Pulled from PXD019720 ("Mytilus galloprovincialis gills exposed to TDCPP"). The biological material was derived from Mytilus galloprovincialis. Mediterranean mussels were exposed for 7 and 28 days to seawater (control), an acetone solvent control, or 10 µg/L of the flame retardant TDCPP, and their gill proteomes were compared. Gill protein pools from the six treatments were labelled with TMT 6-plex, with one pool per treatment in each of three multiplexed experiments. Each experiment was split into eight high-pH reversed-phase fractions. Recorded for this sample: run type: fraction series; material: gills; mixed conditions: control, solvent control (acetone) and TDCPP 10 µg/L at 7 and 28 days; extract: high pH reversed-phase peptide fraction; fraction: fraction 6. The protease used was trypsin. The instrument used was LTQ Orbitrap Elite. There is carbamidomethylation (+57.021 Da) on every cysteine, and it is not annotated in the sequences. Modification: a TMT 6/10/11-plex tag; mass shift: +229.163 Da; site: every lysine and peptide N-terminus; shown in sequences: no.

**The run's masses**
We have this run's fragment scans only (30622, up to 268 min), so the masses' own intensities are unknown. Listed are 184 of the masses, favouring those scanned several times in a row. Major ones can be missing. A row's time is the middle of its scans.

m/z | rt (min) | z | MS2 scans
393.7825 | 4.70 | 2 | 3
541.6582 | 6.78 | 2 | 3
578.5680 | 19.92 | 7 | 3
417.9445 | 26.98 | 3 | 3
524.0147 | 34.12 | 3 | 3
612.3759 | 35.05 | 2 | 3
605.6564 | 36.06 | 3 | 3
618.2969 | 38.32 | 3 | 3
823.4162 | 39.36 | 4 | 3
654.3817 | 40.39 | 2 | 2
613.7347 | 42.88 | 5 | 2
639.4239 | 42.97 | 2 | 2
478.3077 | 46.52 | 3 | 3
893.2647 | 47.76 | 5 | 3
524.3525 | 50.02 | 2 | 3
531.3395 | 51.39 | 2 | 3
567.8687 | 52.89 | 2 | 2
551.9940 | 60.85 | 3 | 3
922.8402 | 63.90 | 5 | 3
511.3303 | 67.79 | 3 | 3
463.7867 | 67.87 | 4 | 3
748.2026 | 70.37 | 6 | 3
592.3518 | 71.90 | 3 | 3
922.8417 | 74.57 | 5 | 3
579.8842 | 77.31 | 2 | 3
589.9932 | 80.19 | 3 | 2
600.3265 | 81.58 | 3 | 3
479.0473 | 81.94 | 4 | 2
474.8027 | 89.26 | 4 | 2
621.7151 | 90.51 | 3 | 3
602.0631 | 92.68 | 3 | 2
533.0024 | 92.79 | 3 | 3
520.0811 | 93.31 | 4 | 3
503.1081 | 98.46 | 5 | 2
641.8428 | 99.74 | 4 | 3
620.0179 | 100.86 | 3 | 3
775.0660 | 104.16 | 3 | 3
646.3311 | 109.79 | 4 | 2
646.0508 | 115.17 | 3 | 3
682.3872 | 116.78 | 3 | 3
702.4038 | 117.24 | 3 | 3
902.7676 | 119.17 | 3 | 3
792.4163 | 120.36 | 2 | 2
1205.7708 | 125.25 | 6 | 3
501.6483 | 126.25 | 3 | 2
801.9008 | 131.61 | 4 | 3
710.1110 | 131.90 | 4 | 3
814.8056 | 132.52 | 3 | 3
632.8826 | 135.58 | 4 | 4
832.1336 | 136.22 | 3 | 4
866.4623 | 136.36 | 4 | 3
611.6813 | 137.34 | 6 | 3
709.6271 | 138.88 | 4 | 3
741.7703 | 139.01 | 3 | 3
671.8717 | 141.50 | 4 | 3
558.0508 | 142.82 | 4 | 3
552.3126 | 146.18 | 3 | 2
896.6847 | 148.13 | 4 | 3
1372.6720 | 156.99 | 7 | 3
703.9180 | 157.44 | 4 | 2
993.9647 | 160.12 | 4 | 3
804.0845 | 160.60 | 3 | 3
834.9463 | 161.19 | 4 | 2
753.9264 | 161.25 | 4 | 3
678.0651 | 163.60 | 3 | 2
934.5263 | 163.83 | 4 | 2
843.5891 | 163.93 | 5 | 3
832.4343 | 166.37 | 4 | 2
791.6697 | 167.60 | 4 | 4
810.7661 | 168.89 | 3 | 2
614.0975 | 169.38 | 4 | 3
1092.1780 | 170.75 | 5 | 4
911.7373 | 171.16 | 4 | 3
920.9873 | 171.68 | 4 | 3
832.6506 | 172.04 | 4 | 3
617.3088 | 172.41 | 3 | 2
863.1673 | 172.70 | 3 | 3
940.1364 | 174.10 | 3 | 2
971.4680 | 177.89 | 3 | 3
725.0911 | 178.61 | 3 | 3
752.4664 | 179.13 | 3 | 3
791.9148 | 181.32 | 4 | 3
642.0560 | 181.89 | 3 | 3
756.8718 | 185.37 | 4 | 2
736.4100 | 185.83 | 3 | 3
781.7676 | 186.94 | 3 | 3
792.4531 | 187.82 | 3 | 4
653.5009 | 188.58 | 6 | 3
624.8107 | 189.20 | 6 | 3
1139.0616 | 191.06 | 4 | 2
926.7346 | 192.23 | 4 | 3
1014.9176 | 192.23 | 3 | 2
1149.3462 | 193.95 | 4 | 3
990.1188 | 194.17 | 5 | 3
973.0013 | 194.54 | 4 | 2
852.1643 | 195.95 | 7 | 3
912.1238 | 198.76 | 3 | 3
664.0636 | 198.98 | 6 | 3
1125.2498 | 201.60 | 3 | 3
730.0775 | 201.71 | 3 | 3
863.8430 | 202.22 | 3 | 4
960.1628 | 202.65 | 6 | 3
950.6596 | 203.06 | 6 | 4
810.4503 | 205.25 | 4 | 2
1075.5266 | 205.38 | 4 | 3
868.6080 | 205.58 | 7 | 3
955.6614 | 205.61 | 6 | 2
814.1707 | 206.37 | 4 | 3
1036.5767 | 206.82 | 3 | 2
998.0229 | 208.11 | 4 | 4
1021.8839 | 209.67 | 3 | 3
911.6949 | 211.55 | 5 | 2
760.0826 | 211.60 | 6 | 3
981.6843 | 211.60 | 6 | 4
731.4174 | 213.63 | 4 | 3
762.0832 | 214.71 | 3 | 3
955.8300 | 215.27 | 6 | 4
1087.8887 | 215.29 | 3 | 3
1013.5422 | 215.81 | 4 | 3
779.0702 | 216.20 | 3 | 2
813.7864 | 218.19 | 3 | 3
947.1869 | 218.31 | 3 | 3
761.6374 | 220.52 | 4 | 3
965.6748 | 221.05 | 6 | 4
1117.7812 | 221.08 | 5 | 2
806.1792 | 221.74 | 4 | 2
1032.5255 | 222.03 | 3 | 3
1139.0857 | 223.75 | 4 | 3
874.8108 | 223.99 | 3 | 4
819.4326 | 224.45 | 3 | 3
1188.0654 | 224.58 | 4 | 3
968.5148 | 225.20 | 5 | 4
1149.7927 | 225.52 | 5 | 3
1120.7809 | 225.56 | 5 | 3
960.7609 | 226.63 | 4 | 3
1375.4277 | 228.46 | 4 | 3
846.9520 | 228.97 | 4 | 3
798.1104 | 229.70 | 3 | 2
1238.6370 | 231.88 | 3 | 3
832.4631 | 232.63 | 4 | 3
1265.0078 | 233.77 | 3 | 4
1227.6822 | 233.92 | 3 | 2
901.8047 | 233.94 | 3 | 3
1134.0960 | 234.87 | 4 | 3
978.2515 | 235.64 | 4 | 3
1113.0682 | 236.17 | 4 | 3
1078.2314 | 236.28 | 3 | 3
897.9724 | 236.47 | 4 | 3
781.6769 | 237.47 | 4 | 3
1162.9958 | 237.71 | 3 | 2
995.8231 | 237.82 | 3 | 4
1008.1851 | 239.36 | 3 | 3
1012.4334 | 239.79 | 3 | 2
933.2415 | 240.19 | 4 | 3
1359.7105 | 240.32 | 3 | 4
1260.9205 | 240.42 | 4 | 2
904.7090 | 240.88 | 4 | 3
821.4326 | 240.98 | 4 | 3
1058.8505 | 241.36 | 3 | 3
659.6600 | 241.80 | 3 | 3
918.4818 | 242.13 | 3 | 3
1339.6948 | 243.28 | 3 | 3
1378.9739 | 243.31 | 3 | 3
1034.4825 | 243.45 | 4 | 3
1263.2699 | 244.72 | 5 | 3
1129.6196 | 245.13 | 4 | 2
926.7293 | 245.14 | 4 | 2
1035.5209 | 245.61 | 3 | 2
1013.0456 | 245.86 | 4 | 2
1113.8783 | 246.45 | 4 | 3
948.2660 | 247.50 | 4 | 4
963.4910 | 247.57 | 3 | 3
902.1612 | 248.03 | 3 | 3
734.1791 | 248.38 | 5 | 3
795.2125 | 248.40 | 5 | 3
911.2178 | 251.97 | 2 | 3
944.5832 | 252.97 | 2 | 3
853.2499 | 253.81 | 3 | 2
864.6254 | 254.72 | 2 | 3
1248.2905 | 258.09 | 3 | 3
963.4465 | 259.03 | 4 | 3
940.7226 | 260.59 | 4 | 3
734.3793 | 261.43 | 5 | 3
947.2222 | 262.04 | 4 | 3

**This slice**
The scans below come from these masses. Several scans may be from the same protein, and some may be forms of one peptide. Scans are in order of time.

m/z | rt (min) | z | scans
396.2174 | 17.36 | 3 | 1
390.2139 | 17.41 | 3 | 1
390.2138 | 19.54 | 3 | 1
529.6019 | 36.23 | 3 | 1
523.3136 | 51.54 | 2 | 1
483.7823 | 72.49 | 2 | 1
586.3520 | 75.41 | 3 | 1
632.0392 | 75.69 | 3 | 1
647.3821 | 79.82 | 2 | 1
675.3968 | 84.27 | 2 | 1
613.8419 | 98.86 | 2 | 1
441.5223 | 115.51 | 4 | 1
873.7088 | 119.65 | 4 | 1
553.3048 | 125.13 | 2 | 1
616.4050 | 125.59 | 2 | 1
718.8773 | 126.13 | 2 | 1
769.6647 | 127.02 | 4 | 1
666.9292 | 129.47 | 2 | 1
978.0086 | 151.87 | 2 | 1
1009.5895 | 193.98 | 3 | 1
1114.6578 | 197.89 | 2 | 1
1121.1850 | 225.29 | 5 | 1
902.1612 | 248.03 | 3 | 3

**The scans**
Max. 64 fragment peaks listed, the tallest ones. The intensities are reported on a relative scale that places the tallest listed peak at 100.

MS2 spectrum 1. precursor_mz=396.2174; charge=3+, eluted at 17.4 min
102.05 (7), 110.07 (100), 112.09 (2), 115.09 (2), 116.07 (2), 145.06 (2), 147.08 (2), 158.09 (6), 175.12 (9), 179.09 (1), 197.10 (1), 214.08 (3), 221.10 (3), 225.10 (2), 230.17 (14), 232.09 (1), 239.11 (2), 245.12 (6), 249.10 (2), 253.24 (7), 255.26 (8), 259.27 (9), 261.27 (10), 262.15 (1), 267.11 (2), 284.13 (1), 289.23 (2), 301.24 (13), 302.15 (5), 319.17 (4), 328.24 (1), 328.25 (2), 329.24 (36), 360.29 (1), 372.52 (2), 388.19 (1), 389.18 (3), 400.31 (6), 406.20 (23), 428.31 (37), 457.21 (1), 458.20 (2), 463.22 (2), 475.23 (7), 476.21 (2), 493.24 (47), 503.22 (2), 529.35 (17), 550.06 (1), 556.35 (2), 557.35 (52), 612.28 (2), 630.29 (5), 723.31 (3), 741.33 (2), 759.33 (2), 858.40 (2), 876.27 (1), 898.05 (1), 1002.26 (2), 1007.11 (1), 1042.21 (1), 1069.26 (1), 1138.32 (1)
Call: VVEHSSGSR (prob. 0.99)
From: Uncharacterized protein (MGAL_10B077567, A0A8B6HIV7)
Peak identities: 102.05 -> immonium E, 110.07 -> immonium H, 112.09 -> immonium R-NH3, 145.06 -> int SG, 158.09 -> y1-NH3, 175.12 -> y1, 197.10 -> int HS-CO, 214.08 -> int SSG-H2O, 225.10 -> int HS, 230.17 -> whole tag, 232.09 -> int SSG, 239.11 -> int EH-CO, 245.12 -> y2-NH3, 249.10 -> int EH-H2O, 262.15 -> y2, 267.11 -> int EH, 301.24 -> a1, 302.15 -> y3-NH3, 319.17 -> y3, 329.24 -> b1, 388.19 -> y4-H2O, 389.18 -> y4-NH3, 400.31 -> a2, 406.20 -> y4, 428.31 -> b2, 475.23 -> y5-H2O, 476.21 -> y5-NH3, 493.24 -> y5, 529.35 -> a3, 557.35 -> b3, 612.28 -> y6-H2O, 630.29 -> y6, 741.33 -> y7-H2O, 759.33 -> y7, 858.40 -> y8

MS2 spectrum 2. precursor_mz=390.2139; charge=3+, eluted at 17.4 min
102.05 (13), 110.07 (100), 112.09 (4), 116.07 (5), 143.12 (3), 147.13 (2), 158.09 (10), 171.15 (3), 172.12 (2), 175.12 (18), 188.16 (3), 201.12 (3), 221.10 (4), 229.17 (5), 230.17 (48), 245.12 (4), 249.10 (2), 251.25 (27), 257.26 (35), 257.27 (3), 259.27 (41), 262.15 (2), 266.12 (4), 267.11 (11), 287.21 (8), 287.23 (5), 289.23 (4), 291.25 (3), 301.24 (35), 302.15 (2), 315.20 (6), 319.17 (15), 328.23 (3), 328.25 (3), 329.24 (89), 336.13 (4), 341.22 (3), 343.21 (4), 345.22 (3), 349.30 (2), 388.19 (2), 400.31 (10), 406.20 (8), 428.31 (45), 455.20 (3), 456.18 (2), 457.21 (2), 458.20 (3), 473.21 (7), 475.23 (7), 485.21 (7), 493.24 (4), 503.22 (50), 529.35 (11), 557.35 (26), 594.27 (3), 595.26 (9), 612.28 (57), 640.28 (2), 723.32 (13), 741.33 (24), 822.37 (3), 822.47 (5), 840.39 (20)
Compared with scan 1, the neutral mass is about 18.01 Da lighter. Recurring here: that scan's b1, b2, b3, y1, y2, y3 and y4. Moved by the same mass: that scan's y5 to 475.23, y6 to 612.28, y7 to 741.33, y8 to 840.39.
Call: VVEHS[Dehydrated]SGSR (prob. 0.85) / VVEHSS[Dehydrated]GSR (prob. 0.05)
From: Uncharacterized protein (MGAL_10B077567, A0A8B6HIV7)
Peak identities (first sequence): 102.05 -> immonium E, 110.07 -> immonium H, 112.09 -> immonium R-NH3, 158.09 -> y1-NH3, 175.12 -> y1, 230.17 -> whole tag, 245.12 -> y2-NH3, 249.10 -> int EH-H2O, 262.15 -> y2, 267.11 -> int EH, 301.24 -> a1, 302.15 -> y3-NH3, 319.17 -> y3, 329.24 -> b1, 336.13 -> int EHS[Dehydrated], 388.19 -> y4-H2O, 400.31 -> a2, 406.20 -> y4, 428.31 -> b2, 457.21 -> y5-H2O, 458.20 -> y5-NH3, 475.23 -> y5, 529.35 -> a3, 557.35 -> b3, 594.27 -> y6-H2O, 595.26 -> y6-NH3, 612.28 -> y6, 723.32 -> y7-H2O, 741.33 -> y7, 840.39 -> y8

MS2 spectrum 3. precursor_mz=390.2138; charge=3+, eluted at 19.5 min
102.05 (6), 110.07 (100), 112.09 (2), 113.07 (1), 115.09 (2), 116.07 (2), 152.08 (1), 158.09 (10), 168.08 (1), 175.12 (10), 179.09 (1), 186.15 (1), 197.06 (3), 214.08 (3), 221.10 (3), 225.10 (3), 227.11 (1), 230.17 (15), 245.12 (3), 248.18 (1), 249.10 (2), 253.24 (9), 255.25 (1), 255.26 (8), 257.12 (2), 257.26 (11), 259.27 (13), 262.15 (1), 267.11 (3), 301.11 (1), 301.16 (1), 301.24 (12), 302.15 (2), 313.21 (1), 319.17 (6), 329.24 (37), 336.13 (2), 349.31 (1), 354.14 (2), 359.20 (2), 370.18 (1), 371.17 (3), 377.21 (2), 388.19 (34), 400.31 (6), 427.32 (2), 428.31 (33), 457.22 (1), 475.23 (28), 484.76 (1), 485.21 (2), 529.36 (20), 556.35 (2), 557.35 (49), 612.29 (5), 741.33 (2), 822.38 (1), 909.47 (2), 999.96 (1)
The same precursor as scan 2, but 2 min later. A modification may sit on another residue here, which would move the fragments between the two sites. The peaks in common include that scan's b2, b3, y1, y2, y3, y5, y6 and y7.
Call: VVEHSS[Dehydrated]GSR (prob. 0.90)
From: Uncharacterized protein (MGAL_10B077567, A0A8B6HIV7)
Peak identities: 102.05 -> immonium E, 110.07 -> immonium H, 112.09 -> immonium R-NH3, 158.09 -> y1-NH3, 175.12 -> y1, 214.08 -> int SS[Dehydrated]G, 225.10 -> int HS, 230.17 -> whole tag, 245.12 -> y2-NH3, 249.10 -> int EH-H2O, 262.15 -> y2, 267.11 -> int EH, 301.11 -> int SS[Dehydrated]GS, 301.16 -> y3-H2O, 301.24 -> a1, 302.15 -> y3-NH3, 319.17 -> y3, 329.24 -> b1, 336.13 -> int EHS-H2O, 354.14 -> int EHS, 370.18 -> y4-H2O, 371.17 -> y7(2+), 388.19 -> y4, 400.31 -> a2, 428.31 -> b2, 457.22 -> y5-H2O, 475.23 -> y5, 529.36 -> a3, 557.35 -> b3, 612.29 -> y6, 741.33 -> y7, 822.38 -> y8-H2O

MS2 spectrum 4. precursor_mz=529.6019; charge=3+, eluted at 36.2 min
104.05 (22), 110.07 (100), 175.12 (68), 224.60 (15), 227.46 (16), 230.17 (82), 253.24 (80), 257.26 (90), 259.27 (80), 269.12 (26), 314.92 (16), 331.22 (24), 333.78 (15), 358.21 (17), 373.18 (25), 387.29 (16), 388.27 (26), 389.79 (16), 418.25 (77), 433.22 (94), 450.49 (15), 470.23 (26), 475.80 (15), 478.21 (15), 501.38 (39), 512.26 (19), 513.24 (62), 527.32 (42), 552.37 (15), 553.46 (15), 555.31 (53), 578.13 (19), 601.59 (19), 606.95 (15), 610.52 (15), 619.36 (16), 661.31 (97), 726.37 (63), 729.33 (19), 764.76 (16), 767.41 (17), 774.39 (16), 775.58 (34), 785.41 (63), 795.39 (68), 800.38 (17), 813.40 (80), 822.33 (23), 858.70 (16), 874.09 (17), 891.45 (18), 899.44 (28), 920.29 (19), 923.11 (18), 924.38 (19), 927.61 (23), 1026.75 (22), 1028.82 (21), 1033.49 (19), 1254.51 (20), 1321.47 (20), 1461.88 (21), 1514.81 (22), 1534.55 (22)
Call: TSHGGGSIMPGGGSR (prob. 0.99)
From: Uncharacterized protein (MGAL_10B077567, A0A8B6HIV7)
Peak identities: 104.05 -> immonium M, 110.07 -> immonium H, 175.12 -> y1, 230.17 -> whole tag, 269.12 -> int PGGG, 331.22 -> b1, 418.25 -> b2, 433.22 -> y5, 512.26 -> y6-H2O, 513.24 -> y6-NH3, 527.32 -> a3, 555.31 -> b3, 661.31 -> y7, 726.37 -> b6, 774.39 -> y8, 785.41 -> a7, 795.39 -> b7-H2O, 813.40 -> b7

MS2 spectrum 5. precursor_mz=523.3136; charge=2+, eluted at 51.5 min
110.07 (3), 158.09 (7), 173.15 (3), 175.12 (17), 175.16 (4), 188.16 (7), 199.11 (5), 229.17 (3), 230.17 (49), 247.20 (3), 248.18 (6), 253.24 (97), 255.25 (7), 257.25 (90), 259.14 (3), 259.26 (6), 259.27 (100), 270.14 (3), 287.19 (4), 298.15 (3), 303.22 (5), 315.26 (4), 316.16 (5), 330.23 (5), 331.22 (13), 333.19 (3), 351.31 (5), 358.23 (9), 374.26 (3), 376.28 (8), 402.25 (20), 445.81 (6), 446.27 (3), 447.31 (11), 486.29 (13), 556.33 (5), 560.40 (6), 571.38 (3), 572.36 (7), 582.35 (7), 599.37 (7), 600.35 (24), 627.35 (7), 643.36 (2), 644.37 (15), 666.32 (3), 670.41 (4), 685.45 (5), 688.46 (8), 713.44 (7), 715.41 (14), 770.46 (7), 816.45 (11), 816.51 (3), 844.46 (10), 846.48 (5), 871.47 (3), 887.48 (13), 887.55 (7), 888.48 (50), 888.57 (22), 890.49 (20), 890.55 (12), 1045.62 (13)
Call: TAPTIGTR (prob. 0.99)
From: Uncharacterized protein (MGAL_10B077567, A0A8B6HIV7)
Peak identities: 158.09 -> y1-NH3, 175.12 -> y1, 230.17 -> whole tag, 259.14 -> y2-NH3, 303.22 -> a1, 316.16 -> y3-NH3, 331.22 -> b1, 333.19 -> y3, 374.26 -> a2, 402.25 -> b2, 446.27 -> y4, 572.36 -> a4, 582.35 -> b4-H2O, 600.35 -> b4, 627.35 -> y6-NH3, 644.37 -> y6, 685.45 -> a5, 713.44 -> b5, 715.41 -> y7, 770.46 -> b6, 1045.62 -> precursor

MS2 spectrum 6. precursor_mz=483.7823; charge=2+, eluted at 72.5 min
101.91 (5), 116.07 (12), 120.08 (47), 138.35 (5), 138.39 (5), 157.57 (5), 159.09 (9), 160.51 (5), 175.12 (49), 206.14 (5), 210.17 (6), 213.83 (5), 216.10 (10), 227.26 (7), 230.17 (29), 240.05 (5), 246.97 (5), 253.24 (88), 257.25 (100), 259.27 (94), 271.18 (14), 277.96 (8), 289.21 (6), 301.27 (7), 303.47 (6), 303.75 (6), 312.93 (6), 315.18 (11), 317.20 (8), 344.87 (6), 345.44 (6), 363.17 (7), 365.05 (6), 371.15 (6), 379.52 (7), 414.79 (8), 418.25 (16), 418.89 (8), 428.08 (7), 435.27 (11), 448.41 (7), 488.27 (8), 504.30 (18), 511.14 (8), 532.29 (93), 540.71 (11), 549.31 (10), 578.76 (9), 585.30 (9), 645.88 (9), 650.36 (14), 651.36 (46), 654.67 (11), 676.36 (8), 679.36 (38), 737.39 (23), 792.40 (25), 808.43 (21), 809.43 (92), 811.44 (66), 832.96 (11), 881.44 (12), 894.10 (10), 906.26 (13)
Call: STGGFLR (prob. 0.45) / something unlisted (prob. 0.55)
From: SAP domain-containing protein (MGAL_10B080126, A0A8B6GTQ3), if the peptide is right
Peak identities: 120.08 -> immonium F, 175.12 -> y1, 216.10 -> int TGG, 230.17 -> whole tag, 271.18 -> y2-NH3, 289.21 -> a1, 317.20 -> b1, 363.17 -> int TGGF, 418.25 -> b2, 435.27 -> y3, 504.30 -> a4, 532.29 -> b4, 549.31 -> y5, 650.36 -> y6, 651.36 -> a5, 679.36 -> b5

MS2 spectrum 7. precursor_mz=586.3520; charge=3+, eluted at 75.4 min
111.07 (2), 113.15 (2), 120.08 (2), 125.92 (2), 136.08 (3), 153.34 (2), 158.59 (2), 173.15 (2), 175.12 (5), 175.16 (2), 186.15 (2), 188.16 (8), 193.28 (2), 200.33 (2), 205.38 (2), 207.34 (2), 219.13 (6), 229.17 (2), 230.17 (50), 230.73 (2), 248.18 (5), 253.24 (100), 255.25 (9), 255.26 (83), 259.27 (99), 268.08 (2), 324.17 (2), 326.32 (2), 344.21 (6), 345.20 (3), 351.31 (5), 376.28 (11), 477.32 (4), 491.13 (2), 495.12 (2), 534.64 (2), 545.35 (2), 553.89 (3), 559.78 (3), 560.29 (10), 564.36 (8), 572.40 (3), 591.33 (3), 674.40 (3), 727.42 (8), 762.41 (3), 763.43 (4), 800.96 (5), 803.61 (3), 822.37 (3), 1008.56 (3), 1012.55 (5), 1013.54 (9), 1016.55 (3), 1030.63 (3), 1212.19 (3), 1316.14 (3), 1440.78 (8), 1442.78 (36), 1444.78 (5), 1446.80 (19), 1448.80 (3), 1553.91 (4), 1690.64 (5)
Call: NTDKLYSTK (prob. 0.90)
From: Protein pitchfork (MGAL_10B003005, A0A8B6C3X9)
Peak identities: 136.08 -> immonium Y, 230.17 -> whole tag, 344.21 -> b1, 376.28 -> y1, 477.32 -> y2, 560.29 -> b3, 564.36 -> y3, 727.42 -> y4, 1030.63 -> b5

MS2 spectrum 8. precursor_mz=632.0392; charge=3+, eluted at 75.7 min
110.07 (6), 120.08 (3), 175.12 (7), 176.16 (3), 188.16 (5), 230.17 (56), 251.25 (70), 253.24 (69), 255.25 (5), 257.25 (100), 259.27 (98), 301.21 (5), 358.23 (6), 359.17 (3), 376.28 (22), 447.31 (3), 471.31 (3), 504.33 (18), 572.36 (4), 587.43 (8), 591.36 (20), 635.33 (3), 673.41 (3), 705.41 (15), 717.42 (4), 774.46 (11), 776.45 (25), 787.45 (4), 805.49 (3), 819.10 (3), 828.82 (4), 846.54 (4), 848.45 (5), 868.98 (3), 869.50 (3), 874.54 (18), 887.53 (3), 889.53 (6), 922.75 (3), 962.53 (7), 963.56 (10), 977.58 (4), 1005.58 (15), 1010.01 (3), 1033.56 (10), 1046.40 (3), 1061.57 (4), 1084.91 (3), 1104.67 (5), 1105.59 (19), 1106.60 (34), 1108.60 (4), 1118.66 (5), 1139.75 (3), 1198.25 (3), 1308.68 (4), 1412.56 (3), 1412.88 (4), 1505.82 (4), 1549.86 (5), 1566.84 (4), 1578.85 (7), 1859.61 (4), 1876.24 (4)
Call: KSAEMIANSGAK (prob. 0.99)
From: Mitochondrial import receptor subunit TOM70 (MGAL_10B059104, A0A8B6EBS0)
Peak identities: 230.17 -> whole tag, 376.28 -> y1, 447.31 -> y2, 504.33 -> y3, 587.43 -> b1, 591.36 -> y4, 705.41 -> y5, 776.45 -> y6, 846.54 -> a4, 874.54 -> b4, 889.53 -> y7, 977.58 -> a5, 1005.58 -> b5, 1118.66 -> b6

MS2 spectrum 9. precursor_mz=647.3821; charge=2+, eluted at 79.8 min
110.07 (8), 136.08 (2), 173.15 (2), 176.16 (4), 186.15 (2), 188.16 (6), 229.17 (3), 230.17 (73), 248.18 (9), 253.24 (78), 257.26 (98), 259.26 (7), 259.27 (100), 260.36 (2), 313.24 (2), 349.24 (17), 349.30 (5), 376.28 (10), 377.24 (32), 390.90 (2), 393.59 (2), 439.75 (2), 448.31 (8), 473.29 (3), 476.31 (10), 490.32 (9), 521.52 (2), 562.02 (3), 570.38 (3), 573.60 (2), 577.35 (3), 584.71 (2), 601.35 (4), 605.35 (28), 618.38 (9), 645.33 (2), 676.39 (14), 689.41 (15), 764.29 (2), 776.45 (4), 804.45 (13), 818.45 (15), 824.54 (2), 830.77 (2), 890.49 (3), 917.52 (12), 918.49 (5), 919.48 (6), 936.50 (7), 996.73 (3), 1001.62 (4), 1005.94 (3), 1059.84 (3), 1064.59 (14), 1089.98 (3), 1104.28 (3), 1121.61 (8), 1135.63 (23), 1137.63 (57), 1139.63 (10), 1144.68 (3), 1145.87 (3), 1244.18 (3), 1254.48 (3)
Call: FVEAQNK (prob. 0.99)
From: Uncharacterized protein (MGAL_10B077567, A0A8B6HIV7)
Peak identities: 230.17 -> whole tag, 349.24 -> a1, 376.28 -> y1, 377.24 -> b1, 448.31 -> a2, 473.29 -> y2-NH3, 476.31 -> b2, 490.32 -> y2, 577.35 -> a3, 601.35 -> y3-NH3, 605.35 -> b3, 618.38 -> y3, 676.39 -> b4, 689.41 -> y4, 776.45 -> a5, 804.45 -> b5, 818.45 -> y5, 890.49 -> a6, 917.52 -> y6, 918.49 -> b6

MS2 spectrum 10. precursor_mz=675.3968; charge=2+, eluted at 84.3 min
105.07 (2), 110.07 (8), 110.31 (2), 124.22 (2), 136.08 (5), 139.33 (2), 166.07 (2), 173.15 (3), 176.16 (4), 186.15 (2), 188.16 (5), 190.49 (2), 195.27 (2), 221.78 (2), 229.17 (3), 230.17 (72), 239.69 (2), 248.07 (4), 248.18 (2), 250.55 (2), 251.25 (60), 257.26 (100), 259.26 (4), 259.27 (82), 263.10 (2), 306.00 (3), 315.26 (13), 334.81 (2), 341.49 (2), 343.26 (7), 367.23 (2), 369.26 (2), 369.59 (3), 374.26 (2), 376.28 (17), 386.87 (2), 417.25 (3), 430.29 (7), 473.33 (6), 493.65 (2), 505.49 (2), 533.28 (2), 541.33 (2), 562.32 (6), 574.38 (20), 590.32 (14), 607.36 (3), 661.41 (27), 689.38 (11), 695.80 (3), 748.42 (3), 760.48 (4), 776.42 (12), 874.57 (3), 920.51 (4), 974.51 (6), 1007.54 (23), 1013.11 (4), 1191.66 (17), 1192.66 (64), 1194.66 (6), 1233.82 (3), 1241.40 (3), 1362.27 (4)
Call: ISCVSPTK (prob. 0.99)
From: Uncharacterized protein (MGAL_10B069891, A0A8B6E7E0)
Peak identities: 230.17 -> whole tag, 315.26 -> a1, 343.26 -> b1, 376.28 -> y1, 430.29 -> b2, 562.32 -> a3, 574.38 -> y3, 590.32 -> b3, 661.41 -> y4, 689.38 -> b4, 748.42 -> a5, 760.48 -> y5, 776.42 -> b5, 920.51 -> y6, 974.51 -> b7, 1007.54 -> y7

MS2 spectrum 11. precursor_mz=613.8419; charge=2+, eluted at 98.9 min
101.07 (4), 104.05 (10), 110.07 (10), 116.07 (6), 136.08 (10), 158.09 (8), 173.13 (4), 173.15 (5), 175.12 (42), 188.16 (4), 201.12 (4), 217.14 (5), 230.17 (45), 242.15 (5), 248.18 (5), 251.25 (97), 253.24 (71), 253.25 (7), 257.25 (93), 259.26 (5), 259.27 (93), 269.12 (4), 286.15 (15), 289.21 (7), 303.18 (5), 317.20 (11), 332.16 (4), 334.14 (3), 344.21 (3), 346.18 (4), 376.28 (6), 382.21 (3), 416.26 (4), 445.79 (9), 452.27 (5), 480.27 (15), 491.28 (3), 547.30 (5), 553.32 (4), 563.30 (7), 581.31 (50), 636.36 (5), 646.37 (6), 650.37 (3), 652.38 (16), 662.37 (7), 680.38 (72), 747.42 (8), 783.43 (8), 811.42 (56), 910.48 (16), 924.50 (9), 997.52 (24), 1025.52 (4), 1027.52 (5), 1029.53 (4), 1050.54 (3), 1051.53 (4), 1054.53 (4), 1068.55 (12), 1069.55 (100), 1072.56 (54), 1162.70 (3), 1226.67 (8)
Call: SYTVMLQR (prob. 0.99)
From: C1q domain-containing protein (MGAL_10B055842, A0A8B6D3X0)
Peak identities: 101.07 -> immonium Q, 104.05 -> immonium M, 136.08 -> immonium Y, 158.09 -> y1-NH3, 175.12 -> y1, 230.17 -> whole tag, 286.15 -> y2-NH3, 289.21 -> a1, 303.18 -> y2, 317.20 -> b1, 332.16 -> int TVM, 416.26 -> y3, 452.27 -> a2, 480.27 -> b2, 547.30 -> y4, 553.32 -> a3, 563.30 -> b3-H2O, 581.31 -> b3, 646.37 -> y5, 652.38 -> a4, 662.37 -> b4-H2O, 680.38 -> b4, 747.42 -> y6, 783.43 -> a5, 811.42 -> b5, 910.48 -> y7, 924.50 -> b6, 1226.67 -> precursor

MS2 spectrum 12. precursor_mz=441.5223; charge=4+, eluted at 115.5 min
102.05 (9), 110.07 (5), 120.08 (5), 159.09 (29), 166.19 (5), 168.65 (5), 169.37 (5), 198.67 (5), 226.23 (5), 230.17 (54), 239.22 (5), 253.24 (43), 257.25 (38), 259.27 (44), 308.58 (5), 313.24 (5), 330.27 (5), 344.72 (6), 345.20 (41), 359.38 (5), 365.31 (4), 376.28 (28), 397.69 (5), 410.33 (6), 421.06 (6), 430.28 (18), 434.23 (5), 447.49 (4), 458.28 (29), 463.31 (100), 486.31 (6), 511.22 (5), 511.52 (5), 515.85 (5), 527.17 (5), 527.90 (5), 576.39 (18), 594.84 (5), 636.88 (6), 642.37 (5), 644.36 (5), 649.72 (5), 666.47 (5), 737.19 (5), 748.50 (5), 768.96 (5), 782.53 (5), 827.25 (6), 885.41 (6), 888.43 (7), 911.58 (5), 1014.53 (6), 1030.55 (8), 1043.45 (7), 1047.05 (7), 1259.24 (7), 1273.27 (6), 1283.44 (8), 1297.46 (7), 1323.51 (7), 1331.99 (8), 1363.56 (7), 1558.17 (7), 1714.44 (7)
Call: DIWKGEISK (prob. 0.99)
From: Uncharacterized protein (MGAL_10B077567, A0A8B6HIV7)
Peak identities: 102.05 -> immonium E, 159.09 -> immonium W, 230.17 -> whole tag, 345.20 -> b1, 376.28 -> y1, 430.28 -> a2, 458.28 -> b2, 463.31 -> y2, 576.39 -> y3, 642.37 -> b7-NH3(2+), 644.36 -> b3

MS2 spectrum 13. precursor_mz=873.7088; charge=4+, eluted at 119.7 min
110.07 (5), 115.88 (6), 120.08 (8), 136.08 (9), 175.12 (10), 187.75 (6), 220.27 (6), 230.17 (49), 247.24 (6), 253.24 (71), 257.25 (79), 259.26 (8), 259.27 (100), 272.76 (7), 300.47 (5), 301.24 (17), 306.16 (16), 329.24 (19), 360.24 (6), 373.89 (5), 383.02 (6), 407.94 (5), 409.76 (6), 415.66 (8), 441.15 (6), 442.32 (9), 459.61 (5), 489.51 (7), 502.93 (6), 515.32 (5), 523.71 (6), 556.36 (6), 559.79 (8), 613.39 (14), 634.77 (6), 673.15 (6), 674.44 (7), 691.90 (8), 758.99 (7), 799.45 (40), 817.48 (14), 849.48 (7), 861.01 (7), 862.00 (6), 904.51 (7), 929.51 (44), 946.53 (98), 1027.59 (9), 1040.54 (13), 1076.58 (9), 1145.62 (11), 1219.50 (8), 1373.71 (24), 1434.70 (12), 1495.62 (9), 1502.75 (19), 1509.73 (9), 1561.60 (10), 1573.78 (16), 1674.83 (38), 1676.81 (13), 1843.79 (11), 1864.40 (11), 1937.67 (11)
Call: VINGADKYSYTFTAENNAQPGKEMR (prob. 0.99)
From: Uncharacterized protein (MGAL_10B077567, A0A8B6HIV7)
Peak identities: 120.08 -> immonium F, 136.08 -> immonium Y, 175.12 -> y1, 230.17 -> whole tag, 301.24 -> a1, 306.16 -> y2, 329.24 -> b1, 442.32 -> b2, 556.36 -> b3, 613.39 -> b4, 799.45 -> b6, 849.48 -> y5, 929.51 -> y6-NH3, 946.53 -> y6, 1145.62 -> y8, 1373.71 -> y10, 1502.75 -> y11, 1573.78 -> y12, 1674.83 -> y13

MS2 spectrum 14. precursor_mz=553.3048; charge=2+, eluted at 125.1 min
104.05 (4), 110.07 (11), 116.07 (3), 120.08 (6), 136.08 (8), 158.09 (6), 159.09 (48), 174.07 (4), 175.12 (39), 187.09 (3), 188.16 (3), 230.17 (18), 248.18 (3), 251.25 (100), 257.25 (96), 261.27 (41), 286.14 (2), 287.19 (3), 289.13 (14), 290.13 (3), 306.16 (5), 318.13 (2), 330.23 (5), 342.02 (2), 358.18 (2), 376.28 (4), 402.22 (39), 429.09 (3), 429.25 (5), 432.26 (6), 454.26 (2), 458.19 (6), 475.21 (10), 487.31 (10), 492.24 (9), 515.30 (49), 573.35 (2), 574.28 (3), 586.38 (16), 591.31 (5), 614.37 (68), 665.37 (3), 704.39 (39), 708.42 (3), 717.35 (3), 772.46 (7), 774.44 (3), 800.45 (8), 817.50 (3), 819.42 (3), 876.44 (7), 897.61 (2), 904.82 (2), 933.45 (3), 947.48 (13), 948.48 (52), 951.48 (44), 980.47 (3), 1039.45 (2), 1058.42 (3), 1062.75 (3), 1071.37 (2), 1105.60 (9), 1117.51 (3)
Call: GDLVWMR (prob. 0.99)
From: C1q domain-containing protein (MGAL_10B055842, A0A8B6D3X0)
Peak identities: 104.05 -> immonium M, 158.09 -> y1-NH3, 159.09 -> immonium W, 175.12 -> y1, 230.17 -> whole tag, 287.19 -> b1, 289.13 -> y2-NH3, 290.13 -> int WM-CO, 306.16 -> y2, 318.13 -> int WM, 402.22 -> b2, 475.21 -> y3-NH3, 487.31 -> a3, 492.24 -> y3, 515.30 -> b3, 574.28 -> y4-NH3, 586.38 -> a4, 591.31 -> y4, 614.37 -> b4, 704.39 -> y5, 772.46 -> a5, 800.45 -> b5, 819.42 -> y6, 1105.60 -> precursor

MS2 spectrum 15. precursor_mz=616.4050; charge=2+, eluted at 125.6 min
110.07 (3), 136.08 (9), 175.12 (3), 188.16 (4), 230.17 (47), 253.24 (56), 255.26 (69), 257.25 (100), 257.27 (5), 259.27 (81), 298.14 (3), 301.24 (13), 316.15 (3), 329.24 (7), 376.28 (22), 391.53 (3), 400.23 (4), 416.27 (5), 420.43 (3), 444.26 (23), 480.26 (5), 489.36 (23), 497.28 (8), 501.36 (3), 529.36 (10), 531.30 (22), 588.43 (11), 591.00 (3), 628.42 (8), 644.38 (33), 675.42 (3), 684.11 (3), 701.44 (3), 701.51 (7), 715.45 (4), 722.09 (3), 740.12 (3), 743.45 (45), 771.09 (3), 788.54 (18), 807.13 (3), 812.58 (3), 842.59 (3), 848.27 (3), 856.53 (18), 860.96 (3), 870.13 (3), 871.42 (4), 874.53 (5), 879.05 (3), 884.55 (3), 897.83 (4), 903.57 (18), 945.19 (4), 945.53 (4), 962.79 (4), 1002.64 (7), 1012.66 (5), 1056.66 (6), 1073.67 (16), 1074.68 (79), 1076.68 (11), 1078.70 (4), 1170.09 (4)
Call: VDSLVIK (prob. 0.95)
From: Galectin (A0A0C5Q4G0)
Peak identities: 230.17 -> whole tag, 298.14 -> int DSL-H2O, 301.24 -> a1, 316.15 -> int DSL, 329.24 -> b1, 376.28 -> y1, 416.27 -> a2, 444.26 -> b2, 489.36 -> y2, 531.30 -> b3, 588.43 -> y3, 644.38 -> b4, 701.51 -> y4, 715.45 -> a5, 743.45 -> b5, 788.54 -> y5, 856.53 -> b6, 903.57 -> y6
Probable second peptide in the scan: VSLVYGQMNEPPGAR [z=3] - 175.12 -> y1, 400.23 -> y4, 497.28 -> y5, 529.36 -> b3, 628.42 -> b4

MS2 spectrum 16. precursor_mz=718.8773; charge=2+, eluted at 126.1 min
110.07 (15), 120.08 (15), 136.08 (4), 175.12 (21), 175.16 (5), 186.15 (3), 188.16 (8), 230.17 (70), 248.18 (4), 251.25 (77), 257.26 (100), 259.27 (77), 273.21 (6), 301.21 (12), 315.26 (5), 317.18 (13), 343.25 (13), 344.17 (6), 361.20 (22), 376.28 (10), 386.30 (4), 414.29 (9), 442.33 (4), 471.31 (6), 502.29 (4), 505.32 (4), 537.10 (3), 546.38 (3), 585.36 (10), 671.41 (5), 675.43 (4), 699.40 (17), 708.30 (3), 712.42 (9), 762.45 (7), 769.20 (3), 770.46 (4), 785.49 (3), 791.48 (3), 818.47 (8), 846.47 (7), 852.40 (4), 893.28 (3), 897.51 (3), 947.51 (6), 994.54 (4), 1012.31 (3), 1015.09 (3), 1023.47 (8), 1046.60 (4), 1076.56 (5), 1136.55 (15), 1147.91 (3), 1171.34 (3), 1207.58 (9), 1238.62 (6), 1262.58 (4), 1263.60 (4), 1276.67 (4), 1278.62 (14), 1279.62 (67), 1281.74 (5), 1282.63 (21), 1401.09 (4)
Call: ALGNNFTEWR (prob. 0.99)
From: GTP cyclohydrolase 1 feedback regulatory protein (MGAL_10B087179, A0A8B6FVR1)
Peak identities: 120.08 -> immonium F, 175.12 -> y1, 230.17 -> whole tag, 273.21 -> a1, 301.21 -> b1, 344.17 -> y2-NH3, 361.20 -> y2, 386.30 -> a2, 414.29 -> b2, 471.31 -> b3, 585.36 -> b4, 671.41 -> a5, 699.40 -> b5, 818.47 -> a6, 846.47 -> b6, 852.40 -> y6, 947.51 -> b7, 1023.47 -> y8, 1076.56 -> b8, 1136.55 -> y9
Probable second peptide in the scan: GNTPLHEAVTLGTSGLK [z=3] - 376.28 -> y1, 502.29 -> b3, 546.38 -> y3, 712.42 -> b5, 791.48 -> y6

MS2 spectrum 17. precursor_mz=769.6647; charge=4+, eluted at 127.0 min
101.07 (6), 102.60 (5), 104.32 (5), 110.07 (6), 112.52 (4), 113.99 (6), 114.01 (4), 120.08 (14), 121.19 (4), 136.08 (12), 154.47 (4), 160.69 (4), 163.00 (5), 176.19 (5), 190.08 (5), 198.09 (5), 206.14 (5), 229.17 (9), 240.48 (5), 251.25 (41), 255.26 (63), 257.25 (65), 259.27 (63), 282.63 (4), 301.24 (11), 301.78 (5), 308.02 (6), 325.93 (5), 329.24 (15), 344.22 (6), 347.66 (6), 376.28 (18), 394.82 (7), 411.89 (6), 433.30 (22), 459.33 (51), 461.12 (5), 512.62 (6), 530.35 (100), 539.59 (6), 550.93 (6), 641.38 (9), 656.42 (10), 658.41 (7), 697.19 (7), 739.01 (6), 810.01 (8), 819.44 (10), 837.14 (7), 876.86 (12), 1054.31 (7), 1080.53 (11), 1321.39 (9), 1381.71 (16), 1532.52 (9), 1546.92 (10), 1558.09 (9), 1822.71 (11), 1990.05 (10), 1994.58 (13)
Against scan 13, the neutral mass is about 416.18 Da lighter. Shared peaks include that scan's b1. Moved by the same mass: scan 13's y5 to 433.30 (y2 here), y6 to 530.35 (y3 here).
Call: VINGADKYSYTFTAENNAQPGK (prob. 0.90)
From: Uncharacterized protein (MGAL_10B077567, A0A8B6HIV7)
Peak identities: 101.07 -> immonium Q, 120.08 -> immonium F, 136.08 -> immonium Y, 301.24 -> a1, 329.24 -> b1, 376.28 -> y1, 433.30 -> y2, 530.35 -> y3, 641.38 -> y4-NH3, 658.41 -> y4, 1990.05 -> b14

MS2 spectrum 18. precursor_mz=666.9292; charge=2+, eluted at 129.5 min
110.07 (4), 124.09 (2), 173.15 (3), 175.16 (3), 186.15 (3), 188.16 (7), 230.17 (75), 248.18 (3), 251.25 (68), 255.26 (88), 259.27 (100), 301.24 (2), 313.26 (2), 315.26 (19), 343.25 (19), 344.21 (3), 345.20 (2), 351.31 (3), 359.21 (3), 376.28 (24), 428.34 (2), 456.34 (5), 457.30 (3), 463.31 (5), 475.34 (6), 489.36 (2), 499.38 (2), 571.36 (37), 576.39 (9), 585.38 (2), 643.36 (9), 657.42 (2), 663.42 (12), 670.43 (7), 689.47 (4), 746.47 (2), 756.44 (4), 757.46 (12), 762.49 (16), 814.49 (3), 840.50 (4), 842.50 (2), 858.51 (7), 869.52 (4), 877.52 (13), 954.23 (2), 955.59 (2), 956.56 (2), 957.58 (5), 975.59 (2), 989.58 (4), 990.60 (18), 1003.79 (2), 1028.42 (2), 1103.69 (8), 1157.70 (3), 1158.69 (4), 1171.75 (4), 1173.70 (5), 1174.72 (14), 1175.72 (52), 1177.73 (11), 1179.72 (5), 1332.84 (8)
Call: ILDVSTVK (prob. 0.99)
From: Oligoribonuclease (MGAL_10B022539, A0A8B6H775)
Peak identities: 230.17 -> whole tag, 315.26 -> a1, 343.25 -> b1, 376.28 -> y1, 428.34 -> a2, 456.34 -> b2, 475.34 -> y2, 571.36 -> b3, 576.39 -> y3, 663.42 -> y4, 670.43 -> b4, 757.46 -> b5, 762.49 -> y5, 840.50 -> b6-H2O, 858.51 -> b6, 877.52 -> y6, 957.58 -> b7, 990.60 -> y7

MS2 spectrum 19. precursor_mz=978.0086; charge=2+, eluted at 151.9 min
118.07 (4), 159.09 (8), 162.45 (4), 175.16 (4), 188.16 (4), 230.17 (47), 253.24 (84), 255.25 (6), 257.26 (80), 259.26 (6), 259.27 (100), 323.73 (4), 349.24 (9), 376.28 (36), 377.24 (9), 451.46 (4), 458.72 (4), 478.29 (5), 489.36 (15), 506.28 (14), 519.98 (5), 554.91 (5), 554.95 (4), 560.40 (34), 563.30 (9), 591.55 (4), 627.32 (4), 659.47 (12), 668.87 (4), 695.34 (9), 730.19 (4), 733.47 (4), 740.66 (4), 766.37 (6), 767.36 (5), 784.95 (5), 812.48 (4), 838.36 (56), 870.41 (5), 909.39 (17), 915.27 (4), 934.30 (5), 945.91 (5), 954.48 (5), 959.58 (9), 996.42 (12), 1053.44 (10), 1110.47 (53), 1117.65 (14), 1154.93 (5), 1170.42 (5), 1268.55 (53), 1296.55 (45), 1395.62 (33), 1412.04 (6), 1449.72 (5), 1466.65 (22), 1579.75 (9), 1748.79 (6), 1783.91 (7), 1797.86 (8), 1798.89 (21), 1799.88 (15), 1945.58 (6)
Call: FEGCDASGGWVAIK (prob. 0.99)
From: Uncharacterized protein (MGAL_10B077567, A0A8B6HIV7)
Peak identities: 159.09 -> immonium W, 230.17 -> whole tag, 349.24 -> a1, 376.28 -> y1, 377.24 -> b1, 478.29 -> a2, 489.36 -> y2, 506.28 -> b2, 560.40 -> y3, 563.30 -> b3, 659.47 -> y4, 838.36 -> b5, 909.39 -> b6, 959.58 -> y7, 996.42 -> b7, 1053.44 -> b8, 1110.47 -> b9, 1117.65 -> y9, 1268.55 -> a10, 1296.55 -> b10, 1395.62 -> b11, 1449.72 -> y12, 1466.65 -> b12, 1579.75 -> b13

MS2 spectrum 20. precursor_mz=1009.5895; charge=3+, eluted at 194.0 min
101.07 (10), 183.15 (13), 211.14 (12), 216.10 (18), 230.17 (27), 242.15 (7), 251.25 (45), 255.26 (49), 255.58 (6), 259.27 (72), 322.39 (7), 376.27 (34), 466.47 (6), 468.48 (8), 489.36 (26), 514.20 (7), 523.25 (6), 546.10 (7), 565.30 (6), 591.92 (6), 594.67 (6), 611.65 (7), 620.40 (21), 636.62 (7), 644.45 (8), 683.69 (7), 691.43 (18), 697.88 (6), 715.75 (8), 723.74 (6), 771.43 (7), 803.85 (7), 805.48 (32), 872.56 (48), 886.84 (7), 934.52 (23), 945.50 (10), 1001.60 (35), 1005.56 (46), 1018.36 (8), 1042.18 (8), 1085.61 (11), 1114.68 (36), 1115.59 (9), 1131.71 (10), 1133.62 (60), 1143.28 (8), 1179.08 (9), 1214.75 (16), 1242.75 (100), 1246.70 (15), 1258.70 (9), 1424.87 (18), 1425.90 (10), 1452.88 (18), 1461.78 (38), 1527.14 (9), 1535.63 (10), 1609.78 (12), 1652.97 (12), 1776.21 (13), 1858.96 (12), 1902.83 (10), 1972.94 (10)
Call: GKLN[Deamidated]ELQPLISQLQAENAMLK (prob. 0.98)
From: Uncharacterized protein (MGAL_10B077567, A0A8B6HIV7)
Peak identities: 101.07 -> immonium Q, 183.15 -> int PL-CO, 211.14 -> int PL, 216.10 -> int SQ, 230.17 -> whole tag, 242.15 -> int LQ, 376.27 -> y1, 489.36 -> y2, 620.40 -> y3, 644.45 -> b2, 691.43 -> y4, 805.48 -> y5, 872.56 -> b4, 934.52 -> y6, 1001.60 -> b5, 1005.56 -> y7, 1114.68 -> b6, 1133.62 -> y8, 1214.75 -> a7, 1242.75 -> b7, 1246.70 -> y9, 1452.88 -> b9, 1461.78 -> y11

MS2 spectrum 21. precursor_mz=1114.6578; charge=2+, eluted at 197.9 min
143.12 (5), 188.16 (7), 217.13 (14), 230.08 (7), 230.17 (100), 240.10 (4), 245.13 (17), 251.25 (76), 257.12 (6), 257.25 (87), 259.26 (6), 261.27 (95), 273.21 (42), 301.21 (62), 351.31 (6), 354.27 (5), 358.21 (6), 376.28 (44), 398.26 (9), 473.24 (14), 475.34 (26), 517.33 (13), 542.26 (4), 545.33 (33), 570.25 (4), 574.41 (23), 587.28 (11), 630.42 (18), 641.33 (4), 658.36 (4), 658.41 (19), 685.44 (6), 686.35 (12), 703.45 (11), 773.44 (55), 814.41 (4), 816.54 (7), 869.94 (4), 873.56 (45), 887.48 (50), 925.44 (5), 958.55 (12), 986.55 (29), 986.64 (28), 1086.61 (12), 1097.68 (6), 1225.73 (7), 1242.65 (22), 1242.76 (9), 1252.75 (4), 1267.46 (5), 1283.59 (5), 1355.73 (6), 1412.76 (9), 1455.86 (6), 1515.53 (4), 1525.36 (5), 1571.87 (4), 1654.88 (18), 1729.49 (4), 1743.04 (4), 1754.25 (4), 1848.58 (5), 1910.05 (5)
Call: APFIDNVQQLGLEVVK (prob. 0.99)
From: Twinfilin (MGAL_10B039668, A0A8B6C4B5)
Peak identities: 217.13 -> int PF-CO, 230.08 -> int DN, 230.17 -> whole tag, 245.13 -> int PF, 257.12 -> int QQ, 273.21 -> a1, 301.21 -> b1, 358.21 -> int PFI, 376.28 -> y1, 398.26 -> b2, 473.24 -> int PFID, 475.34 -> y2, 517.33 -> a3, 545.33 -> b3, 574.41 -> y3, 587.28 -> int PFIDN, 630.42 -> a4, 658.41 -> b4, 685.44 -> y4-H2O, 686.35 -> int PFIDNV, 703.45 -> y4, 773.44 -> b5, 816.54 -> y5, 873.56 -> y6, 887.48 -> b6, 958.55 -> a7, 986.55 -> b7, 986.64 -> y7, 1097.68 -> y8-NH3, 1225.73 -> y9-NH3, 1242.76 -> y9, 1412.76 -> b11, 1455.86 -> y11

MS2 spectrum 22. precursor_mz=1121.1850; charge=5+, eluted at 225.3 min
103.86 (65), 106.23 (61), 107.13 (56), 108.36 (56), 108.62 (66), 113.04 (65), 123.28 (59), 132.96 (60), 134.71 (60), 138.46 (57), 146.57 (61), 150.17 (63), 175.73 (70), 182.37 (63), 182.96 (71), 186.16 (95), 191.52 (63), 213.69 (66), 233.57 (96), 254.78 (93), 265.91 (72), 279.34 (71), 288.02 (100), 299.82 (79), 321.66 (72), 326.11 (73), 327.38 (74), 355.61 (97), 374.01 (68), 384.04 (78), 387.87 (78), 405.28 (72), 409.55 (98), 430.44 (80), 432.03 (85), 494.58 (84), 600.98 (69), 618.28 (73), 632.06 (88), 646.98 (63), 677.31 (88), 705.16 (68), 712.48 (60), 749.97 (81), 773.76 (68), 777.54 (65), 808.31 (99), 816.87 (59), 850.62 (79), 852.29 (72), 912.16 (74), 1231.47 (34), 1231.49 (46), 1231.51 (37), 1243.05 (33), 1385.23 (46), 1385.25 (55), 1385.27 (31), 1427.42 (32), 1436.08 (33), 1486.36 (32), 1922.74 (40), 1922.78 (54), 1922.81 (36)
Call: unassigned

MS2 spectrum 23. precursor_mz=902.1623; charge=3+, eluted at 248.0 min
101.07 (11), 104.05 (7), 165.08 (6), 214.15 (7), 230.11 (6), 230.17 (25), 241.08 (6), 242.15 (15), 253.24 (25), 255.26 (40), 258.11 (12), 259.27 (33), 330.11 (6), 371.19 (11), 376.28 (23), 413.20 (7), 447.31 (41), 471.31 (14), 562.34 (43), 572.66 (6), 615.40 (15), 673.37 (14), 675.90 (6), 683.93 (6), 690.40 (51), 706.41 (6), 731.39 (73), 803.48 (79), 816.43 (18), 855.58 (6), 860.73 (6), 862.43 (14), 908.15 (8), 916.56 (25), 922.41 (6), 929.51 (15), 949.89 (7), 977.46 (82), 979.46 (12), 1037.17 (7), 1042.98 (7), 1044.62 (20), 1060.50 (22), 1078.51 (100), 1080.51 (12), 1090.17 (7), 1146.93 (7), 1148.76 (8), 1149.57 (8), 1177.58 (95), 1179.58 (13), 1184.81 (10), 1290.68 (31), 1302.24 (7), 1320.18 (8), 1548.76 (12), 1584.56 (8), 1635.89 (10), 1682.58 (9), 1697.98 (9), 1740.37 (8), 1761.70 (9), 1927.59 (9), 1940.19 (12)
Call: LQMEMDTVLQELQILQDAK (prob. 0.99)
From: Uncharacterized protein (MGAL_10B077567, A0A8B6HIV7)
Peak identities: 101.07 -> immonium Q, 104.05 -> immonium M, 214.15 -> int LQ-CO, 230.11 -> int QE-CO, 230.17 -> whole tag, 242.15 -> int LQ, 258.11 -> int QE, 371.19 -> int LQE, 376.28 -> y1, 447.31 -> y2, 471.31 -> b2, 562.34 -> y3, 673.37 -> y4-NH3, 690.40 -> y4, 731.39 -> b4, 803.48 -> y5, 862.43 -> b5, 916.56 -> y6, 977.46 -> b6, 1044.62 -> y7, 1060.50 -> b7-H2O, 1078.51 -> b7, 1177.58 -> b8

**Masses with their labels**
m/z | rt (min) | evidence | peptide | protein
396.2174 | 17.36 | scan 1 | VVEHSSGSR | Uncharacterized protein (A0A8B6HIV7)
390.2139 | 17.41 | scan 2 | VVEHS[Dehydrated]SGSR (site uncertain) | Uncharacterized protein (A0A8B6HIV7)
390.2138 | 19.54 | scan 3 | VVEHSS[Dehydrated]GSR | Uncharacterized protein (A0A8B6HIV7)
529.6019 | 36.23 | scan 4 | TSHGGGSIMPGGGSR | Uncharacterized protein (A0A8B6HIV7)
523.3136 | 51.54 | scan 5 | TAPTIGTR | Uncharacterized protein (A0A8B6HIV7)
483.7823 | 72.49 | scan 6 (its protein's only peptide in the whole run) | STGGFLR (only a guess) | SAP domain-containing protein (A0A8B6GTQ3), if the peptide is right (rests on one peptide)
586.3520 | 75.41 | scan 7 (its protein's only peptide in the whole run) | NTDKLYSTK | Protein pitchfork (A0A8B6C3X9) (rests on one peptide)
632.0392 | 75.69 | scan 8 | KSAEMIANSGAK | Mitochondrial import receptor subunit TOM70 (A0A8B6EBS0)
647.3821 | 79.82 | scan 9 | FVEAQNK | Uncharacterized protein (A0A8B6HIV7)
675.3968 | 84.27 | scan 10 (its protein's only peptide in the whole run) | ISCVSPTK | Uncharacterized protein (A0A8B6E7E0) (rests on one peptide)
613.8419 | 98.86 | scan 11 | SYTVMLQR | C1q domain-containing protein (A0A8B6D3X0)
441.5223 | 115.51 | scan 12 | DIWKGEISK | Uncharacterized protein (A0A8B6HIV7)
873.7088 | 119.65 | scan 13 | VINGADKYSYTFTAENNAQPGKEMR | Uncharacterized protein (A0A8B6HIV7)
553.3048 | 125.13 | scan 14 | GDLVWMR | C1q domain-containing protein (A0A8B6D3X0)
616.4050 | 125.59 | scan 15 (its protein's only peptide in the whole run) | VDSLVIK | Galectin (A0A0C5Q4G0) (rests on one peptide)
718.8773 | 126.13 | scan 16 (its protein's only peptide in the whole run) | ALGNNFTEWR | GTP cyclohydrolase 1 feedback regulatory protein (A0A8B6FVR1) (rests on one peptide)
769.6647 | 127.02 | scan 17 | VINGADKYSYTFTAENNAQPGK | Uncharacterized protein (A0A8B6HIV7)
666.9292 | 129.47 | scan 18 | ILDVSTVK | Oligoribonuclease (A0A8B6H775)
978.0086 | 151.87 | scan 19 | FEGCDASGGWVAIK | Uncharacterized protein (A0A8B6HIV7)
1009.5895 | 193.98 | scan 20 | GKLN[Deamidated]ELQPLISQLQAENAMLK | Uncharacterized protein (A0A8B6HIV7)
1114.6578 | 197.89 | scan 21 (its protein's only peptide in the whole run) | APFIDNVQQLGLEVVK | Twinfilin (A0A8B6C4B5) (rests on one peptide)
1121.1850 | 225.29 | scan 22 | unassigned | -
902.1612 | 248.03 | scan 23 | LQMEMDTVLQELQILQDAK | Uncharacterized protein (A0A8B6HIV7)

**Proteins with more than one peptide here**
- Scans 1, 2, 3, 4, 5, 9, 12, 13, 17, 19, 20 and 23: 10 peptides of Uncharacterized protein (MGAL_10B077567, A0A8B6HIV7). These scans cover residues 14-21, 28-42, 101-107, 282-290, 344-364, 395-413, 437-445, 489-502 and 519-543 of its 590 residues.
- Scans 11 and 14: 2 peptides of C1q domain-containing protein (MGAL_10B055842, A0A8B6D3X0). These scans cover residues 139-153 of its 182 residues.